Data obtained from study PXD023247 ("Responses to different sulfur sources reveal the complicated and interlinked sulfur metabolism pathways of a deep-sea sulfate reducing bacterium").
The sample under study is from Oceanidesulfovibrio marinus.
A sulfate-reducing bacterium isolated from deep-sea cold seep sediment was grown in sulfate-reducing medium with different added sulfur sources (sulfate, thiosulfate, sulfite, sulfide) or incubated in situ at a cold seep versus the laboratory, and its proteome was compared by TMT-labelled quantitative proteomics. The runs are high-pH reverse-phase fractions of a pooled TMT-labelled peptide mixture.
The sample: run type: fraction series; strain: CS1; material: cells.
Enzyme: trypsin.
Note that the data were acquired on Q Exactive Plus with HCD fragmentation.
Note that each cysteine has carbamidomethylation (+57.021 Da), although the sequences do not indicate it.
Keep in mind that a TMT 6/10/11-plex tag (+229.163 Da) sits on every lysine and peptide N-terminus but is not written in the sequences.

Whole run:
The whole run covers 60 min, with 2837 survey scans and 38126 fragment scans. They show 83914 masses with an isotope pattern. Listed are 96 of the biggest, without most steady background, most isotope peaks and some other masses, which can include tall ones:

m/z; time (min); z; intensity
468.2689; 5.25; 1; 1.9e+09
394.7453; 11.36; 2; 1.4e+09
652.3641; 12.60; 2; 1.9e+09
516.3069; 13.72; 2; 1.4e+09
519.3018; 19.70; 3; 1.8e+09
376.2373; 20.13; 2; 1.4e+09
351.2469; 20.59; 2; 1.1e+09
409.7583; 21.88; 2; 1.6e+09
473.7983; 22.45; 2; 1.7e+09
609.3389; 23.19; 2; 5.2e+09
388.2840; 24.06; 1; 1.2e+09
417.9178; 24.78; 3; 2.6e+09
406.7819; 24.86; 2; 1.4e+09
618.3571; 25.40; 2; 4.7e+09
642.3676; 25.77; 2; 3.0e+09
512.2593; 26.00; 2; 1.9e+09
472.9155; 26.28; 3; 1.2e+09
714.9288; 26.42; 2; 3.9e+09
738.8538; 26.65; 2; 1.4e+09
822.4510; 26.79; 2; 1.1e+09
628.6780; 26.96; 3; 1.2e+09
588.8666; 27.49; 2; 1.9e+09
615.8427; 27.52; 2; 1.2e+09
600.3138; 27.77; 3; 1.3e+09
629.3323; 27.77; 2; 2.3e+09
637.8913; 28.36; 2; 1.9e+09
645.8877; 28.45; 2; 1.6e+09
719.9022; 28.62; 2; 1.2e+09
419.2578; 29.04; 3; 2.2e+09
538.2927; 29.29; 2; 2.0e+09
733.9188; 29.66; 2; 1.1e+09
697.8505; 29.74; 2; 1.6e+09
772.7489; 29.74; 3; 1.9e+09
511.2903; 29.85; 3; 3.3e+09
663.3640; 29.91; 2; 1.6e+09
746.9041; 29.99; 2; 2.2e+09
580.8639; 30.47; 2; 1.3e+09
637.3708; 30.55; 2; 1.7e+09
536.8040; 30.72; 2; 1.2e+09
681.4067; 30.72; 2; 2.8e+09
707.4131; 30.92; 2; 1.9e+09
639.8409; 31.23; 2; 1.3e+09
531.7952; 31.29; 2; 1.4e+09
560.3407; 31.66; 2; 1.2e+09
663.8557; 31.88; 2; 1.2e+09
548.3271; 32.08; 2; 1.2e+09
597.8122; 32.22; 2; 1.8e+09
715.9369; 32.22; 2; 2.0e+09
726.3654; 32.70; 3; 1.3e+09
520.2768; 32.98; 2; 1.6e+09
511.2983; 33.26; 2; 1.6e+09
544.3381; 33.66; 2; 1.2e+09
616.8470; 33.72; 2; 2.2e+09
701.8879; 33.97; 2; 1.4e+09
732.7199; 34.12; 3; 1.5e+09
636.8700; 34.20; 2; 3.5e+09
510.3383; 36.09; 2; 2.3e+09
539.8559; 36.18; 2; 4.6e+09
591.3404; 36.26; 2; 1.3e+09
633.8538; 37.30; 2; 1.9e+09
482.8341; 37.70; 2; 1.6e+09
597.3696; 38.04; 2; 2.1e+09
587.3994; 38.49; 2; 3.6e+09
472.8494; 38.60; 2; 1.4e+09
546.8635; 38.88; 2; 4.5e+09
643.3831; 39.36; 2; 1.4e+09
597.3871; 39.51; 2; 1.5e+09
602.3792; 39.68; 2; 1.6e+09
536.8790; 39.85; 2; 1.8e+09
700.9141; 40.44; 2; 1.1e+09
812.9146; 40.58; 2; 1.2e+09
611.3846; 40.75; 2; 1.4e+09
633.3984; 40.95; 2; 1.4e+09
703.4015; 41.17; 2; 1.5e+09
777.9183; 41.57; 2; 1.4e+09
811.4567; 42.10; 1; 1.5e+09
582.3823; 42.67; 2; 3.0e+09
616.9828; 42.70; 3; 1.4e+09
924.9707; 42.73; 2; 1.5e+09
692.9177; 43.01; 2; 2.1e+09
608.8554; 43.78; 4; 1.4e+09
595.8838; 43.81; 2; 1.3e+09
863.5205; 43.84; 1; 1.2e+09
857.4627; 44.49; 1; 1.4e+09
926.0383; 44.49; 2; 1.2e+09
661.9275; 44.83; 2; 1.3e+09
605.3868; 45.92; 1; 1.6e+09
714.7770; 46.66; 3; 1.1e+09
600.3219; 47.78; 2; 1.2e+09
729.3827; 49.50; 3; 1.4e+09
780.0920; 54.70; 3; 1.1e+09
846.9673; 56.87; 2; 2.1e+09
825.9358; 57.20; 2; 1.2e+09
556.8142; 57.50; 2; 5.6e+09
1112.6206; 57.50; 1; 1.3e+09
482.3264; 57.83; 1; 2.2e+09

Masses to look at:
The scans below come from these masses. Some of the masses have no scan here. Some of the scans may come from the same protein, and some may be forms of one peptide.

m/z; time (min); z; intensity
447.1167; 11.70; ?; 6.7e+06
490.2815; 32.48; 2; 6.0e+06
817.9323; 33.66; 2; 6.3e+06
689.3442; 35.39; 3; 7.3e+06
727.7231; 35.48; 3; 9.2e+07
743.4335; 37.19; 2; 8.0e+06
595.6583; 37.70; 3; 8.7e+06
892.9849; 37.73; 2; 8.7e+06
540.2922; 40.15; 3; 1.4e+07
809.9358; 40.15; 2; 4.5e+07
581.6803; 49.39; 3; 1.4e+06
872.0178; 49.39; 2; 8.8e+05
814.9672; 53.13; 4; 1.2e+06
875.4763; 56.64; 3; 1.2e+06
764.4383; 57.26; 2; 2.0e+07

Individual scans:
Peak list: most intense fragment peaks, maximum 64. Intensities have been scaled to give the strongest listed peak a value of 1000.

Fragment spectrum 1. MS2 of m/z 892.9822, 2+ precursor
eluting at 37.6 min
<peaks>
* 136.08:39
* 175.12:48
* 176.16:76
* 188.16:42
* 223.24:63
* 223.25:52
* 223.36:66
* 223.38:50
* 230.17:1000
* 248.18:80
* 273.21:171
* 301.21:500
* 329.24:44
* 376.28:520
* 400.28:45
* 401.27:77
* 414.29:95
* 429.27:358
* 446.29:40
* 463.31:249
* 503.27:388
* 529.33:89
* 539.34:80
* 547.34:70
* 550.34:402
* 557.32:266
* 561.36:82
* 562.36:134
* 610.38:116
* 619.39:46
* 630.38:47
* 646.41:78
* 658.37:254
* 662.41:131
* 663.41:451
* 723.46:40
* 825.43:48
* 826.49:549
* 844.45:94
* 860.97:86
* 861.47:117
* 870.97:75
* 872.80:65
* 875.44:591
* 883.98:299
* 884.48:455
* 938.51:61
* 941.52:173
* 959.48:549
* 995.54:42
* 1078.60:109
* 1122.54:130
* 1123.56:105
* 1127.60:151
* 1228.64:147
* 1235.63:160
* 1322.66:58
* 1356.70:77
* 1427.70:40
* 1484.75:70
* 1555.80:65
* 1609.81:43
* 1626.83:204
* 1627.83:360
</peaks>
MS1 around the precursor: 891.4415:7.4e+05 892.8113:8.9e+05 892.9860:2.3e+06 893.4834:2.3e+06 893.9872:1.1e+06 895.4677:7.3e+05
Interpretation: AQQTWDYLSSK
Confidence: almost certain, 99%
Protein: Tim44-like domain-containing protein (DQK91_01110, A0A6P1ZL80)
Assigned peaks:
- immonium Y, 136.08
- tag ion, 230.17
- a(1), 273.21
- b(1), 301.21
- y(1), 376.28
- a(2), 401.27
- b(2), 429.27
- y(2), 463.31
- a(3), 529.33
- y(3), 550.34
- b(3), 557.32
- a(4), 630.38
- b(4), 658.37
- y(5), 826.49
- b(5), 844.45
- precursor-H2O++, 883.98
- precursor-NH3++, 884.48
- y(6), 941.52
- b(6), 959.48
- b(7), 1122.54
- y(7), 1127.60
- y(8), 1228.64
- b(8), 1235.63
- b(9), 1322.66
- y(9), 1356.70
- y(10), 1484.75

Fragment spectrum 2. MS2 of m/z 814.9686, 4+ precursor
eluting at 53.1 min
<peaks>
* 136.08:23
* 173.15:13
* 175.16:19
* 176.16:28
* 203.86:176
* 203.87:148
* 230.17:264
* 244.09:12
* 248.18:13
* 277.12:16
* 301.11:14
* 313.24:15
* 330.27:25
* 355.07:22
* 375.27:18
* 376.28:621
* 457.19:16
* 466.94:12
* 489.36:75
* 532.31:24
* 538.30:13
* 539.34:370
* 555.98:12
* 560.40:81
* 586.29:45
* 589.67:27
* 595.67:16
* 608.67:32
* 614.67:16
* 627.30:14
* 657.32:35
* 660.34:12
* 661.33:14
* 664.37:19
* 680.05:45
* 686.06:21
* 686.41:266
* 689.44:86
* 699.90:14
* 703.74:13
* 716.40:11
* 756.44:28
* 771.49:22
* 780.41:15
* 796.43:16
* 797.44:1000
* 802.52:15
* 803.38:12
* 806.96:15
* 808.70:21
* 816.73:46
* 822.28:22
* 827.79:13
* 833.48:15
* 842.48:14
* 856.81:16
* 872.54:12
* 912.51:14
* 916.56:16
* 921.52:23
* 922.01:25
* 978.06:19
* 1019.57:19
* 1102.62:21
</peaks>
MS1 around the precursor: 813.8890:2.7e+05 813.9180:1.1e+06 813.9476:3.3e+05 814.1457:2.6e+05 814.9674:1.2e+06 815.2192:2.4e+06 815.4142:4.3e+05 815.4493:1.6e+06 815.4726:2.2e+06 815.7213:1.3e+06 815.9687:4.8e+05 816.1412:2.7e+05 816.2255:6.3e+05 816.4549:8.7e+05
Interpretation: KDM[Oxidation]LHLDALTATGLTVGENLEALK
Confidence: almost certain, 99%
Protein: Dihydroxy-acid dehydratase (ilvD, A0A6P1ZKK4)
Assigned peaks:
- tag ion, 230.17
- internal GEN, 301.11
- y(1), 376.28
- b(8)+++, 466.94
- y(2), 489.36
- b(10)+++, 538.30
- y(3), 560.40
- b(12)+++, 595.67
- b(13)+++, 614.67
- b(7)++, 664.37
- b(15)+++, 686.06
- y(4), 689.44
- b(8)++, 699.90
- b(9)++, 756.44
- y(5), 802.52
- b(10)++, 806.96
- b(11)-H2O++, 833.48
- b(11)++, 842.48
- b(20)+++, 856.81
- b(13)-H2O++, 912.51
- y(6), 916.56
- b(13)++, 921.52
- b(14)++, 978.06
- b(15)-H2O++, 1019.57
- y(8), 1102.62

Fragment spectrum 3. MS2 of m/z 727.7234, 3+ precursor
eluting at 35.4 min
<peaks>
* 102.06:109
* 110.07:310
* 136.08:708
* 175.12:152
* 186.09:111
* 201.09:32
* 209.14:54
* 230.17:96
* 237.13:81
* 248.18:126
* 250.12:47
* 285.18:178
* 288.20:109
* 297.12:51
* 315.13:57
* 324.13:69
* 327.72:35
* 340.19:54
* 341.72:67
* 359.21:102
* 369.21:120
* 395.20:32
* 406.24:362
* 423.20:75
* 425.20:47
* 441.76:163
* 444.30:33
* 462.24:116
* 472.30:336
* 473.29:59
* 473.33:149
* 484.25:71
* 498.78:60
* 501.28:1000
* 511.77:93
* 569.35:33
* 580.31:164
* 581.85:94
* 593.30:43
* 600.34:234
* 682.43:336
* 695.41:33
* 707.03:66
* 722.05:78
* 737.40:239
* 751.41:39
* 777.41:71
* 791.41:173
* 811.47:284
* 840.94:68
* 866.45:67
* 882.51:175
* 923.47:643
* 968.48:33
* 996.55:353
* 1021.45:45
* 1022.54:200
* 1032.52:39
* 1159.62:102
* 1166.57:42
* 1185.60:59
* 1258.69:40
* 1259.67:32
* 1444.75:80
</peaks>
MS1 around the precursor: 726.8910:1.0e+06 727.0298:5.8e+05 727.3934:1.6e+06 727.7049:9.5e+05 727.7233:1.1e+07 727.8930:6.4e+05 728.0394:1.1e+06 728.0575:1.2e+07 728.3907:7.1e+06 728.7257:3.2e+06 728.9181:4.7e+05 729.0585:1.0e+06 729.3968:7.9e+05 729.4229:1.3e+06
Interpretation: ELPIEANYVGEHVPTQR
Confidence: almost certain, 99%
Protein: Bifunctional protein PyrR (pyrR, A0A6P1ZJS2)
Assigned peaks:
- immonium E, 102.06
- immonium H, 110.07
- immonium Y, 136.08
- y(1), 175.12
- internal AN, 186.09
- internal EA, 201.09
- internal HV-CO, 209.14
- tag ion, 230.17
- internal HV, 237.13
- internal EAN-H2O, 297.12
- internal EAN, 315.13
- internal GEH, 324.13
- internal PIE, 340.19
- b(1), 359.21
- y(6)++, 369.21
- internal VGEH, 423.20
- a(2), 444.30
- y(8)++, 462.24
- b(2), 472.30
- y(4)-NH3, 484.25
- y(4), 501.28
- y(9)++, 511.77
- b(3), 569.35
- y(10)++, 593.30
- y(5), 600.34
- b(4), 682.43
- precursor-NH3+++, 722.05
- y(6), 737.40
- b(12)++, 791.41
- b(5), 811.47
- b(13)++, 840.94
- y(7), 866.45
- b(6), 882.51
- y(8), 923.47
- b(7), 996.55
- y(9), 1022.54
- b(8), 1159.62
- y(10), 1185.60
- b(9), 1258.69
- b(11), 1444.75

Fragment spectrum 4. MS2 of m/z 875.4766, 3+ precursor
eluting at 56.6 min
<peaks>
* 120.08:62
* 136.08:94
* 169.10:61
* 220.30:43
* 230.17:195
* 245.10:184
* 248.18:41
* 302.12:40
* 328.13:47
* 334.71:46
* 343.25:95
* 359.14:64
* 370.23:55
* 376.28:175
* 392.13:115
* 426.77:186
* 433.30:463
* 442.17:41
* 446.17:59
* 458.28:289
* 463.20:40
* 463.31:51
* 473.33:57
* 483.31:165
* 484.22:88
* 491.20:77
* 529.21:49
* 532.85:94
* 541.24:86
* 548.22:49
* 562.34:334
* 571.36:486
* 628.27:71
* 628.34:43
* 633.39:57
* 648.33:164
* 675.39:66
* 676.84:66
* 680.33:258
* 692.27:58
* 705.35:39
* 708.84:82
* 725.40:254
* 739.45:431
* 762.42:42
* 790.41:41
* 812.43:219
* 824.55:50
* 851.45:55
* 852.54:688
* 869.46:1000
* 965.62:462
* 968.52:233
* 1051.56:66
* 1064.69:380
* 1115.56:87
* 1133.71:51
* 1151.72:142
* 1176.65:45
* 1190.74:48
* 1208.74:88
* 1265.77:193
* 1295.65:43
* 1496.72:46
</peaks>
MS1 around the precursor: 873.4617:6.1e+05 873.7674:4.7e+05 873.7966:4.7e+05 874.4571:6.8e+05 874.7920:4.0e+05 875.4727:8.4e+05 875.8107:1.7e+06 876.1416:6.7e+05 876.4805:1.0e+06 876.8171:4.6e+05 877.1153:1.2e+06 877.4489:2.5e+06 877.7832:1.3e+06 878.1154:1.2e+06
Interpretation: LDIPAILVSGGPM[Oxidation]M[Oxidation]VGSYEGK
Confidence: almost certain, 99%
Protein: Dihydroxy-acid dehydratase (ilvD, A0A6P1ZKK4)
Assigned peaks:
- immonium Y, 136.08
- internal PA, 169.10
- tag ion, 230.17
- internal PM[Oxidation], 245.10
- internal GPM[Oxidation], 302.12
- b(1), 343.25
- internal GGPM[Oxidation], 359.14
- y(1), 376.28
- internal PM[Oxidation]M[Oxidation], 392.13
- y(2), 433.30
- b(2), 458.28
- internal PM[Oxidation]M[Oxidation]V, 491.20
- internal PM[Oxidation]M[Oxidation]VG, 548.22
- y(3), 562.34
- b(3), 571.36
- y(10)-CH4SO++, 648.33
- y(11)-CH4SO++, 676.84
- y(10)++, 680.33
- y(11)++, 708.84
- y(4), 725.40
- b(5), 739.45
- y(5), 812.43
- a(6), 824.55
- y(6)-H2O, 851.45
- b(6), 852.54
- y(6), 869.46
- b(7), 965.62
- y(7), 968.52
- y(8)-CH4SO, 1051.56
- b(8), 1064.69
- y(8), 1115.56
- b(9)-H2O, 1133.71
- b(9), 1151.72
- b(10)-H2O, 1190.74
- b(10), 1208.74
- b(11), 1265.77
- y(10)-CH4SO, 1295.65
- y(13)-CH4SO, 1496.72

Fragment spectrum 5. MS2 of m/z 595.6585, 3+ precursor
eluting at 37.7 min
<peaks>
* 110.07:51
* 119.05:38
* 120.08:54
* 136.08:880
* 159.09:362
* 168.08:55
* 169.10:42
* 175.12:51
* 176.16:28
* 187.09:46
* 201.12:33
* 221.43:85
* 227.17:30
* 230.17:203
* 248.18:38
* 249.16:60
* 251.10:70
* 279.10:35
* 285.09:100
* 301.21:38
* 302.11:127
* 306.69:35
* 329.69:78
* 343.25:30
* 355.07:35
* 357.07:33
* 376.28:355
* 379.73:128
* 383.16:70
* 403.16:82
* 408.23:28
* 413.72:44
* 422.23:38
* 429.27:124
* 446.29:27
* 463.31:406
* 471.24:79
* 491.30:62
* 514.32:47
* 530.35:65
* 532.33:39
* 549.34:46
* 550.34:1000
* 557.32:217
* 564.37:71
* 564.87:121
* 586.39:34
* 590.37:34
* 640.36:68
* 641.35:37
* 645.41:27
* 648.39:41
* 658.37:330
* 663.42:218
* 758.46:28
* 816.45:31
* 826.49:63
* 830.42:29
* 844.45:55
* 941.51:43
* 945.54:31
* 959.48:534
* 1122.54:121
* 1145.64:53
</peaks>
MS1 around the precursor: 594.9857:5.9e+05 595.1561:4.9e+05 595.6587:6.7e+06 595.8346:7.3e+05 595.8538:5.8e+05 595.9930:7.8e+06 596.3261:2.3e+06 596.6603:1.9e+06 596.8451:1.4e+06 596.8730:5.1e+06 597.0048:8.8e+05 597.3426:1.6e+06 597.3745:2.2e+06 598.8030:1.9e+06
Same neutral mass as scan 1, in a different charge state and at about the same time. The peaks in common include scan 1's b(5), b(6), b(7), y(1), y(2), y(3), y(5) and y(6).
Interpretation: AQQTWDYLSSK
Confidence: almost certain, 99%
Protein: Tim44-like domain-containing protein (DQK91_01110, A0A6P1ZL80)
Assigned peaks:
- immonium Y, 136.08
- immonium W, 159.09
- internal LS, 201.12
- tag ion, 230.17
- internal DY-CO, 251.10
- internal DY, 279.10
- b(1), 301.21
- internal WD, 302.11
- y(1), 376.28
- internal TWD, 403.16
- b(2), 429.27
- y(2), 463.31
- y(3)-H2O, 532.33
- y(3), 550.34
- b(3), 557.32
- b(4)-H2O, 640.36
- y(4)-H2O, 645.41
- b(4), 658.37
- y(4), 663.42
- a(5), 816.45
- y(5), 826.49
- b(5), 844.45
- y(6), 941.51
- b(6), 959.48
- b(7), 1122.54

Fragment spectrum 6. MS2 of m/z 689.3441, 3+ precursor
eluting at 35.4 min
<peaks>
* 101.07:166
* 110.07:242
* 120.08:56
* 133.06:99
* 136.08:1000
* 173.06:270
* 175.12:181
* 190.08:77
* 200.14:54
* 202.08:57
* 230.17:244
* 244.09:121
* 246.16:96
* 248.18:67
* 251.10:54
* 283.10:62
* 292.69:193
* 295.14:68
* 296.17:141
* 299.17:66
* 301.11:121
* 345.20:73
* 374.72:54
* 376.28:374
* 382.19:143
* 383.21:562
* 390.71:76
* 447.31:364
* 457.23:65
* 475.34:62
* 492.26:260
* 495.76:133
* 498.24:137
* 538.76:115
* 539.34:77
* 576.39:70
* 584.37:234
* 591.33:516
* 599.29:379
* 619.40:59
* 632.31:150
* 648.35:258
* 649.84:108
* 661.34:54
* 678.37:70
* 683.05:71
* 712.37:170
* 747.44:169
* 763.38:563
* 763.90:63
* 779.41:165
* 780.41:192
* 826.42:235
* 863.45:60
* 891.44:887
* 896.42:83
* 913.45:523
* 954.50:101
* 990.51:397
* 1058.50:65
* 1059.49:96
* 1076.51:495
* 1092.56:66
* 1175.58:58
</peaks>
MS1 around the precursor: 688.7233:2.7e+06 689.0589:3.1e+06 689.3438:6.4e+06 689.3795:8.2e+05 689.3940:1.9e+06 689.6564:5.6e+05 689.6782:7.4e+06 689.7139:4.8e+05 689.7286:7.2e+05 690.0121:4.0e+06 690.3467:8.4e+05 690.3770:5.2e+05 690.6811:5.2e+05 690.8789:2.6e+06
Interpretation: DFVGDQVYSNLTDHAR
Confidence: almost certain, 99%
Protein: Tim44-like domain-containing protein (DQK91_01110, A0A6P1ZL80)
Assigned peaks:
- immonium Q, 101.07
- immonium H, 110.07
- immonium F, 120.08
- immonium Y, 136.08
- internal GD, 173.06
- y(1), 175.12
- internal SN, 202.08
- tag ion, 230.17
- internal DQ, 244.09
- y(2), 246.16
- internal YS, 251.10
- internal GDQ, 301.11
- b(1), 345.20
- y(3), 383.21
- y(8)++, 457.23
- b(2), 492.26
- y(4), 498.24
- y(9)++, 538.76
- b(3), 591.33
- y(5), 599.29
- b(4), 648.35
- y(6), 712.37
- b(5), 763.38
- y(7), 826.42
- a(6), 863.45
- b(6), 891.44
- y(8)-NH3, 896.42
- y(8), 913.45
- b(7), 990.51
- y(9)-H2O, 1058.50
- y(9)-NH3, 1059.49
- y(9), 1076.51
- y(10), 1175.58
Probably mixed in: GVYETPGGTLLYHAK/3 at m/z 688.72, with y(1) 376.28, y(2) 447.31, y(3) 584.37, b(4) 678.37, y(4) 747.44, b(5) 779.41

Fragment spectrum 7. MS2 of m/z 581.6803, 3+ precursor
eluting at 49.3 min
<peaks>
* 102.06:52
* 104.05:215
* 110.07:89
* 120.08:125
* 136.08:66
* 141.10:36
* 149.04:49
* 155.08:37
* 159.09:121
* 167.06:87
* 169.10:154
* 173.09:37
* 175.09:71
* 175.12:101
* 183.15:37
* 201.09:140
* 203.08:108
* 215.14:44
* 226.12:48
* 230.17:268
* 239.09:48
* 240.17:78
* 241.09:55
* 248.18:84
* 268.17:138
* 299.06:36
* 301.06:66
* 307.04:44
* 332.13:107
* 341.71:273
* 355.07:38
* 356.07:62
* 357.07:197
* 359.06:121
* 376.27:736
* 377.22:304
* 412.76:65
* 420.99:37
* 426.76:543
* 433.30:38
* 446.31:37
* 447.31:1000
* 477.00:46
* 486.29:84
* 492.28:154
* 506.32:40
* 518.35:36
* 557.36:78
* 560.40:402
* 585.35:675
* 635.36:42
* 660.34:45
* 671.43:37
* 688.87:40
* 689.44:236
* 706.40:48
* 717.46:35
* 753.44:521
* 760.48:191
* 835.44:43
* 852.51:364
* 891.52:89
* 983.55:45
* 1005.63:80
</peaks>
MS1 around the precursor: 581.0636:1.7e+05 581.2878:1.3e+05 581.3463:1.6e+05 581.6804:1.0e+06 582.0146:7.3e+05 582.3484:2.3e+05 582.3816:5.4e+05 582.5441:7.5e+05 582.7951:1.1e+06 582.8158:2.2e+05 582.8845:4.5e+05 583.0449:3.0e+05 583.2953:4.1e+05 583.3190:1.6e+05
Interpretation: AAGGVPAVMAELAK
Confidence: almost certain, 99%
Protein: Dihydroxy-acid dehydratase (ilvD, A0A6P1ZKK4)
Assigned peaks:
- immonium E, 102.06
- immonium M, 104.05
- internal PA-CO, 141.10
- internal PA, 169.10
- internal AE-CO, 173.09
- internal MA-CO, 175.09
- internal AE, 201.09
- internal MA, 203.08
- tag ion, 230.17
- internal VPA, 268.17
- internal MAE, 332.13
- y(1), 376.27
- y(2), 447.31
- b(4), 486.29
- a(5), 557.36
- y(3), 560.40
- b(5), 585.35
- y(4)-H2O, 671.43
- y(4), 689.44
- b(7), 753.44
- y(5), 760.48
- b(8), 852.51
- y(6), 891.52
- b(9), 983.55

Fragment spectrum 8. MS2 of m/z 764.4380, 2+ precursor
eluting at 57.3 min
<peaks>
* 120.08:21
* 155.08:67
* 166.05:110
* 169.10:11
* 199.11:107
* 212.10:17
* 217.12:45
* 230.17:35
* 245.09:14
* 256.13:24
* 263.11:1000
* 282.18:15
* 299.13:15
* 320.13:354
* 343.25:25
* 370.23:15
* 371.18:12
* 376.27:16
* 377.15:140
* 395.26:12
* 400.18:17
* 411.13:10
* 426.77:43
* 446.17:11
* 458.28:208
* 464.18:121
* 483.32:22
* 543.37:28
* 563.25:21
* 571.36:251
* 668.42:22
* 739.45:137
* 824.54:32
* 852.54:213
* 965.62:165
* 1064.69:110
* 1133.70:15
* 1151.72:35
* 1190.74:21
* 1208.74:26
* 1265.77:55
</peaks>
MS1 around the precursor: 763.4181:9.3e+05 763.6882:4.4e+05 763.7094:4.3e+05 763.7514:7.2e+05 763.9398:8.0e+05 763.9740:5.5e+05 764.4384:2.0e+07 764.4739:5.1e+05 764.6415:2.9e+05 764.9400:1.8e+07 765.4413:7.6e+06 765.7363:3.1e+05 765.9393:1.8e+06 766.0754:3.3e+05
Against scan 4, this peptide measures about 1096.55 Da lighter. Recurring here: that scan's b(3), b(5), b(6), b(7), b(8), b(9), b(10) and b(11).
Interpretation: LDIPAILVSGGPM[Oxidation]
Confidence: almost certain, 99%
Protein: Dihydroxy-acid dehydratase (ilvD, A0A6P1ZKK4)
Assigned peaks:
- internal GP, 155.08
- y(1), 166.05
- internal PA, 169.10
- y(2)-CH4SO, 199.11
- internal GGP, 212.10
- tag ion, 230.17
- y(2)-H2O, 245.09
- y(3)-CH4SO, 256.13
- y(2), 263.11
- internal IPA, 282.18
- internal SGGP, 299.13
- y(3), 320.13
- b(1), 343.25
- y(4), 377.15
- internal IPAI, 395.26
- y(5)-CH4SO, 400.18
- y(5)-H2O, 446.17
- b(2), 458.28
- y(5), 464.18
- a(3), 543.37
- y(6), 563.25
- b(3), 571.36
- b(4), 668.42
- b(5), 739.45
- a(6), 824.54
- b(6), 852.54
- b(7), 965.62
- b(8), 1064.69
- b(9)-H2O, 1133.70
- b(9), 1151.72
- b(10)-H2O, 1190.74
- b(10), 1208.74
- b(11), 1265.77

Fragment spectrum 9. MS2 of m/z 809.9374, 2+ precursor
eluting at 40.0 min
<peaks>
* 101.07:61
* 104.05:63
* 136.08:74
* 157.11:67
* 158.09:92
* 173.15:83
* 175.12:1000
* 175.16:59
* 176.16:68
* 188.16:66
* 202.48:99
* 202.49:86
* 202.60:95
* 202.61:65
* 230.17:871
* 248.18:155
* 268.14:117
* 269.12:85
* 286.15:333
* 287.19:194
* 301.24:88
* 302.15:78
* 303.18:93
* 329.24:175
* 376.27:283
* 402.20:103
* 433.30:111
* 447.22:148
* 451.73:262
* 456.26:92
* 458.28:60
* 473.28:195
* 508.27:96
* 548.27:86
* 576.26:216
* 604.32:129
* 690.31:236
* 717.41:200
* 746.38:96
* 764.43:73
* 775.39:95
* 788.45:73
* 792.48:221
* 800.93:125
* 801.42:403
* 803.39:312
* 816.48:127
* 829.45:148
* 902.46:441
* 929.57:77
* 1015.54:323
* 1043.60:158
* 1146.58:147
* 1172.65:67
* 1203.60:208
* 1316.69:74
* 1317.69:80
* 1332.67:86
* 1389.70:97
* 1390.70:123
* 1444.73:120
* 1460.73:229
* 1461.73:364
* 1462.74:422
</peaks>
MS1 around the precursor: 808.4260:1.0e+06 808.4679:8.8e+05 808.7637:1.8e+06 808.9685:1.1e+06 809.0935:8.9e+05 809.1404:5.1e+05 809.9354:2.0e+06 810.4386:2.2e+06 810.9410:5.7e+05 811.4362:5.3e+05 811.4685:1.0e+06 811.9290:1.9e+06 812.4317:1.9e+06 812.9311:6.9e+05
Interpretation: GCENLVLMGIQR
Confidence: almost certain, 99%
Protein: Bifunctional protein PyrR (pyrR, A0A6P1ZJS2)
Assigned peaks:
- immonium Q, 101.07
- immonium M, 104.05
- y(1)-H2O, 157.11
- y(1)-NH3, 158.09
- y(1), 175.12
- tag ion, 230.17
- y(2)-NH3, 286.15
- b(1), 287.19
- internal LMG, 302.15
- y(2), 303.18
- b(2), 447.22
- y(4)-NH3, 456.26
- y(4), 473.28
- a(3), 548.27
- b(3), 576.26
- y(5), 604.32
- b(4), 690.31
- y(6), 717.41
- precursor-H2O++, 800.93
- precursor-NH3++, 801.42
- b(5), 803.39
- y(7), 816.48
- b(6), 902.46
- b(7), 1015.54
- y(9), 1043.60
- b(8), 1146.58
- y(10), 1172.65
- b(9), 1203.60
- b(10), 1316.69
- b(10) isotope, 1317.69
- y(11), 1332.67

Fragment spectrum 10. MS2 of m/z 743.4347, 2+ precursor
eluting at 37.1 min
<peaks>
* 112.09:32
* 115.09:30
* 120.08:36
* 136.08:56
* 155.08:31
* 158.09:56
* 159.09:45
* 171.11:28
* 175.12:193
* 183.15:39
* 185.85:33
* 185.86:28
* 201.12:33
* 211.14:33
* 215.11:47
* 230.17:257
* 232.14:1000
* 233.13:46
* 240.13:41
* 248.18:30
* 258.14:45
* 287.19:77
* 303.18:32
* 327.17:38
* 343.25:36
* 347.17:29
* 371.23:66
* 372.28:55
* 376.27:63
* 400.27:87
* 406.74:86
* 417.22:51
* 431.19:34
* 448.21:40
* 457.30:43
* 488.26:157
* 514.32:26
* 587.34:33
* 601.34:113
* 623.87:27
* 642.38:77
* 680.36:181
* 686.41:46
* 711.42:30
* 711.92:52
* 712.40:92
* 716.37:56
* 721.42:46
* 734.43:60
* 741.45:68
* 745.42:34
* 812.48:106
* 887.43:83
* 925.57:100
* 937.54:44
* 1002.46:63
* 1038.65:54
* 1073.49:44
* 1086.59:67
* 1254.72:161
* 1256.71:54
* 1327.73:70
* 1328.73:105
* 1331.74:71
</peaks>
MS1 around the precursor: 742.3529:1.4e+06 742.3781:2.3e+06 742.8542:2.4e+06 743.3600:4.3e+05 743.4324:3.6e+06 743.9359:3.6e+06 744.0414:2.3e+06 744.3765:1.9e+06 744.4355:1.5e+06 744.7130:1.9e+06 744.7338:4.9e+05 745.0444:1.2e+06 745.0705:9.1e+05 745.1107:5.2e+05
Interpretation: GLGGQVALITDGR
Confidence: almost certain, 99%
Protein: Dihydroxy-acid dehydratase (ilvD, A0A6P1ZKK4)
Assigned peaks:
- immonium R-NH3, 112.09
- y(1)-NH3, 158.09
- internal LG, 171.11
- y(1), 175.12
- y(2)-NH3, 215.11
- tag ion, 230.17
- y(2), 232.14
- b(1), 287.19
- y(3), 347.17
- a(2), 372.28
- b(2), 400.27
- y(4)-NH3, 431.19
- y(4), 448.21
- b(3), 457.30
- b(4), 514.32
- b(5), 642.38
- precursor-H2O++, 734.43
- b(6), 741.45
- y(7), 745.42
- b(7), 812.48
- b(8), 925.57
- b(9), 1038.65
- y(11), 1086.59
- b(11), 1254.72

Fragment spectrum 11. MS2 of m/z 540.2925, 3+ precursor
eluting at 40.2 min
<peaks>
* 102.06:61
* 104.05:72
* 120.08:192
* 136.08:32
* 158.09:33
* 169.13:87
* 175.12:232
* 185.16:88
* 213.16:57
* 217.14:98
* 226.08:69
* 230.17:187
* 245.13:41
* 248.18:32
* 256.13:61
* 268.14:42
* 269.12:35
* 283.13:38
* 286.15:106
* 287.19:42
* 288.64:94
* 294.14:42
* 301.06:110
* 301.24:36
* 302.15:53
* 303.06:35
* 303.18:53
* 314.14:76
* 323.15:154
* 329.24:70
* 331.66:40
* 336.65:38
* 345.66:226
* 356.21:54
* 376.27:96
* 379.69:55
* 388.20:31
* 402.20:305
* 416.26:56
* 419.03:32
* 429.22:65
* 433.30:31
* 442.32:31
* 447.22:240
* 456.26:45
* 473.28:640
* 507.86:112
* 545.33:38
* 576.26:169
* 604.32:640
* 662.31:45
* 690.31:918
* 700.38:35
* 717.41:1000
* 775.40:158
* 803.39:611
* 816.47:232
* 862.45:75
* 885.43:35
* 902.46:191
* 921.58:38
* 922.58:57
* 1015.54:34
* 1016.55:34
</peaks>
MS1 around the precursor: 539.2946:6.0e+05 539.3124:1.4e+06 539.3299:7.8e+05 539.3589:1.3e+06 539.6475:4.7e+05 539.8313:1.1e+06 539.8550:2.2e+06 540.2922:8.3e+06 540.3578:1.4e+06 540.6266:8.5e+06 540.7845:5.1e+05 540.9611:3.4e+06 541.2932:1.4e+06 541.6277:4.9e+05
The same neutral mass as scan 9, in a different charge state and at about the same time. The peaks in common include scan 9's b(6), b(7), y(1), y(2), y(4), y(5), y(6) and y(7).
Interpretation: GCENLVLMGIQR
Confidence: almost certain, 99%
Protein: Bifunctional protein PyrR (pyrR, A0A6P1ZJS2)
Assigned peaks:
- immonium E, 102.06
- immonium M, 104.05
- y(1)-NH3, 158.09
- y(1), 175.12
- internal LV-CO, 185.16
- internal LV, 213.16
- internal LM-CO, 217.14
- tag ion, 230.17
- internal LM, 245.13
- y(2)-NH3, 286.15
- b(1), 287.19
- internal LMG, 302.15
- y(2), 303.18
- y(3), 416.26
- b(2), 447.22
- y(4)-NH3, 456.26
- y(4), 473.28
- b(3), 576.26
- y(5), 604.32
- a(4), 662.31
- b(4), 690.31
- y(6)-NH3, 700.38
- y(6), 717.41
- a(5), 775.40
- b(5), 803.39
- y(7), 816.47
- b(6)-NH3, 885.43
- b(6), 902.46
- b(7), 1015.54
- b(7) isotope, 1016.55

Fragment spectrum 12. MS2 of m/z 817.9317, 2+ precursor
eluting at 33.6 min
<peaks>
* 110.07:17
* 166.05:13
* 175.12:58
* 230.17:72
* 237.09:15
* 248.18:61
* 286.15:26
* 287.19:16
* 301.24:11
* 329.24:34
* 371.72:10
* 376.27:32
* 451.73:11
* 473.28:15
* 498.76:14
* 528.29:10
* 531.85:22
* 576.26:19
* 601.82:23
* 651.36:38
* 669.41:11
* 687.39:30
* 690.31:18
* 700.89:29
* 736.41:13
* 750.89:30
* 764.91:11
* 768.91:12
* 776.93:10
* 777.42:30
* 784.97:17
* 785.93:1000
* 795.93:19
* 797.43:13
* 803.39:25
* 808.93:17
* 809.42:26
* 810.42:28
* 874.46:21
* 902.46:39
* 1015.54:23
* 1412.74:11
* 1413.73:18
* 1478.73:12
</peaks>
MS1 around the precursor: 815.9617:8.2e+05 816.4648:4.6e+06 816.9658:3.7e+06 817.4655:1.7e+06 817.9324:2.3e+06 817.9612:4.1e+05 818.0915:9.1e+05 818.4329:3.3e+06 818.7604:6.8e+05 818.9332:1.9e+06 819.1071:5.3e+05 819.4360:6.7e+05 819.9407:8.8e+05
Against scan 9, the neutral mass is about 15.99 Da heavier. The peaks in common include that scan's b(1), b(3), b(4), b(5), b(6), b(7), y(1) and y(4).
Interpretation: GCENLVLM[Oxidation]GIQR
Confidence: highly likely, 90%
Protein: Bifunctional protein PyrR (pyrR, A0A6P1ZJS2)
Assigned peaks:
- y(1), 175.12
- tag ion, 230.17
- y(2)-NH3, 286.15
- b(1), 287.19
- y(4), 473.28
- b(3), 576.26
- y(6)-CH4SO, 669.41
- b(4), 690.31
- precursor-CH4SO++, 785.93
- b(5), 803.39
- precursor-H2O++, 808.93
- precursor-NH3++, 809.42
- a(6), 874.46
- b(6), 902.46
- b(7), 1015.54

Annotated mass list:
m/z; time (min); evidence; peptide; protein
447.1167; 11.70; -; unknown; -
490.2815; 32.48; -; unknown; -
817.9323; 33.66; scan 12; GCENLVLM[Oxidation]GIQR; pyrR
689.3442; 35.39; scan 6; DFVGDQVYSNLTDHAR; Tim44-like domain-containing protein (A0A6P1ZL80)
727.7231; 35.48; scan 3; ELPIEANYVGEHVPTQR; pyrR
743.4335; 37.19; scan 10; GLGGQVALITDGR; ilvD
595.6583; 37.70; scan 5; AQQTWDYLSSK; Tim44-like domain-containing protein (A0A6P1ZL80)
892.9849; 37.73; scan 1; AQQTWDYLSSK; Tim44-like domain-containing protein (A0A6P1ZL80)
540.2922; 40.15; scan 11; GCENLVLMGIQR; pyrR
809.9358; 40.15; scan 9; GCENLVLMGIQR; pyrR
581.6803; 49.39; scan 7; AAGGVPAVMAELAK; ilvD
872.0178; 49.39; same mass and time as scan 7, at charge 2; AAGGVPAVMAELAK; ilvD
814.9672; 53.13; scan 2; KDM[Oxidation]LHLDALTATGLTVGENLEALK; ilvD
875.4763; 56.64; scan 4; LDIPAILVSGGPM[Oxidation]M[Oxidation]VGSYEGK; ilvD
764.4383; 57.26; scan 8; LDIPAILVSGGPM[Oxidation]; ilvD

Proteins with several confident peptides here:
- Scans 1, 5 and 6: 2 peptides of Tim44-like domain-containing protein (DQK91_01110, A0A6P1ZL80). These scans cover residues 121-131 and 228-243 of its 317 residues.
- Scans 2, 4, 7, 8 and 10: 5 peptides of Dihydroxy-acid dehydratase (ilvD, A0A6P1ZKK4). These scans cover residues 133-153, 316-353 and 456-468 of its 559 residues.
- Scans 3, 9, 11 and 12: 2 peptides of Bifunctional protein PyrR (pyrR, A0A6P1ZJS2). These scans cover residues 30-41 and 140-156 of its 177 residues.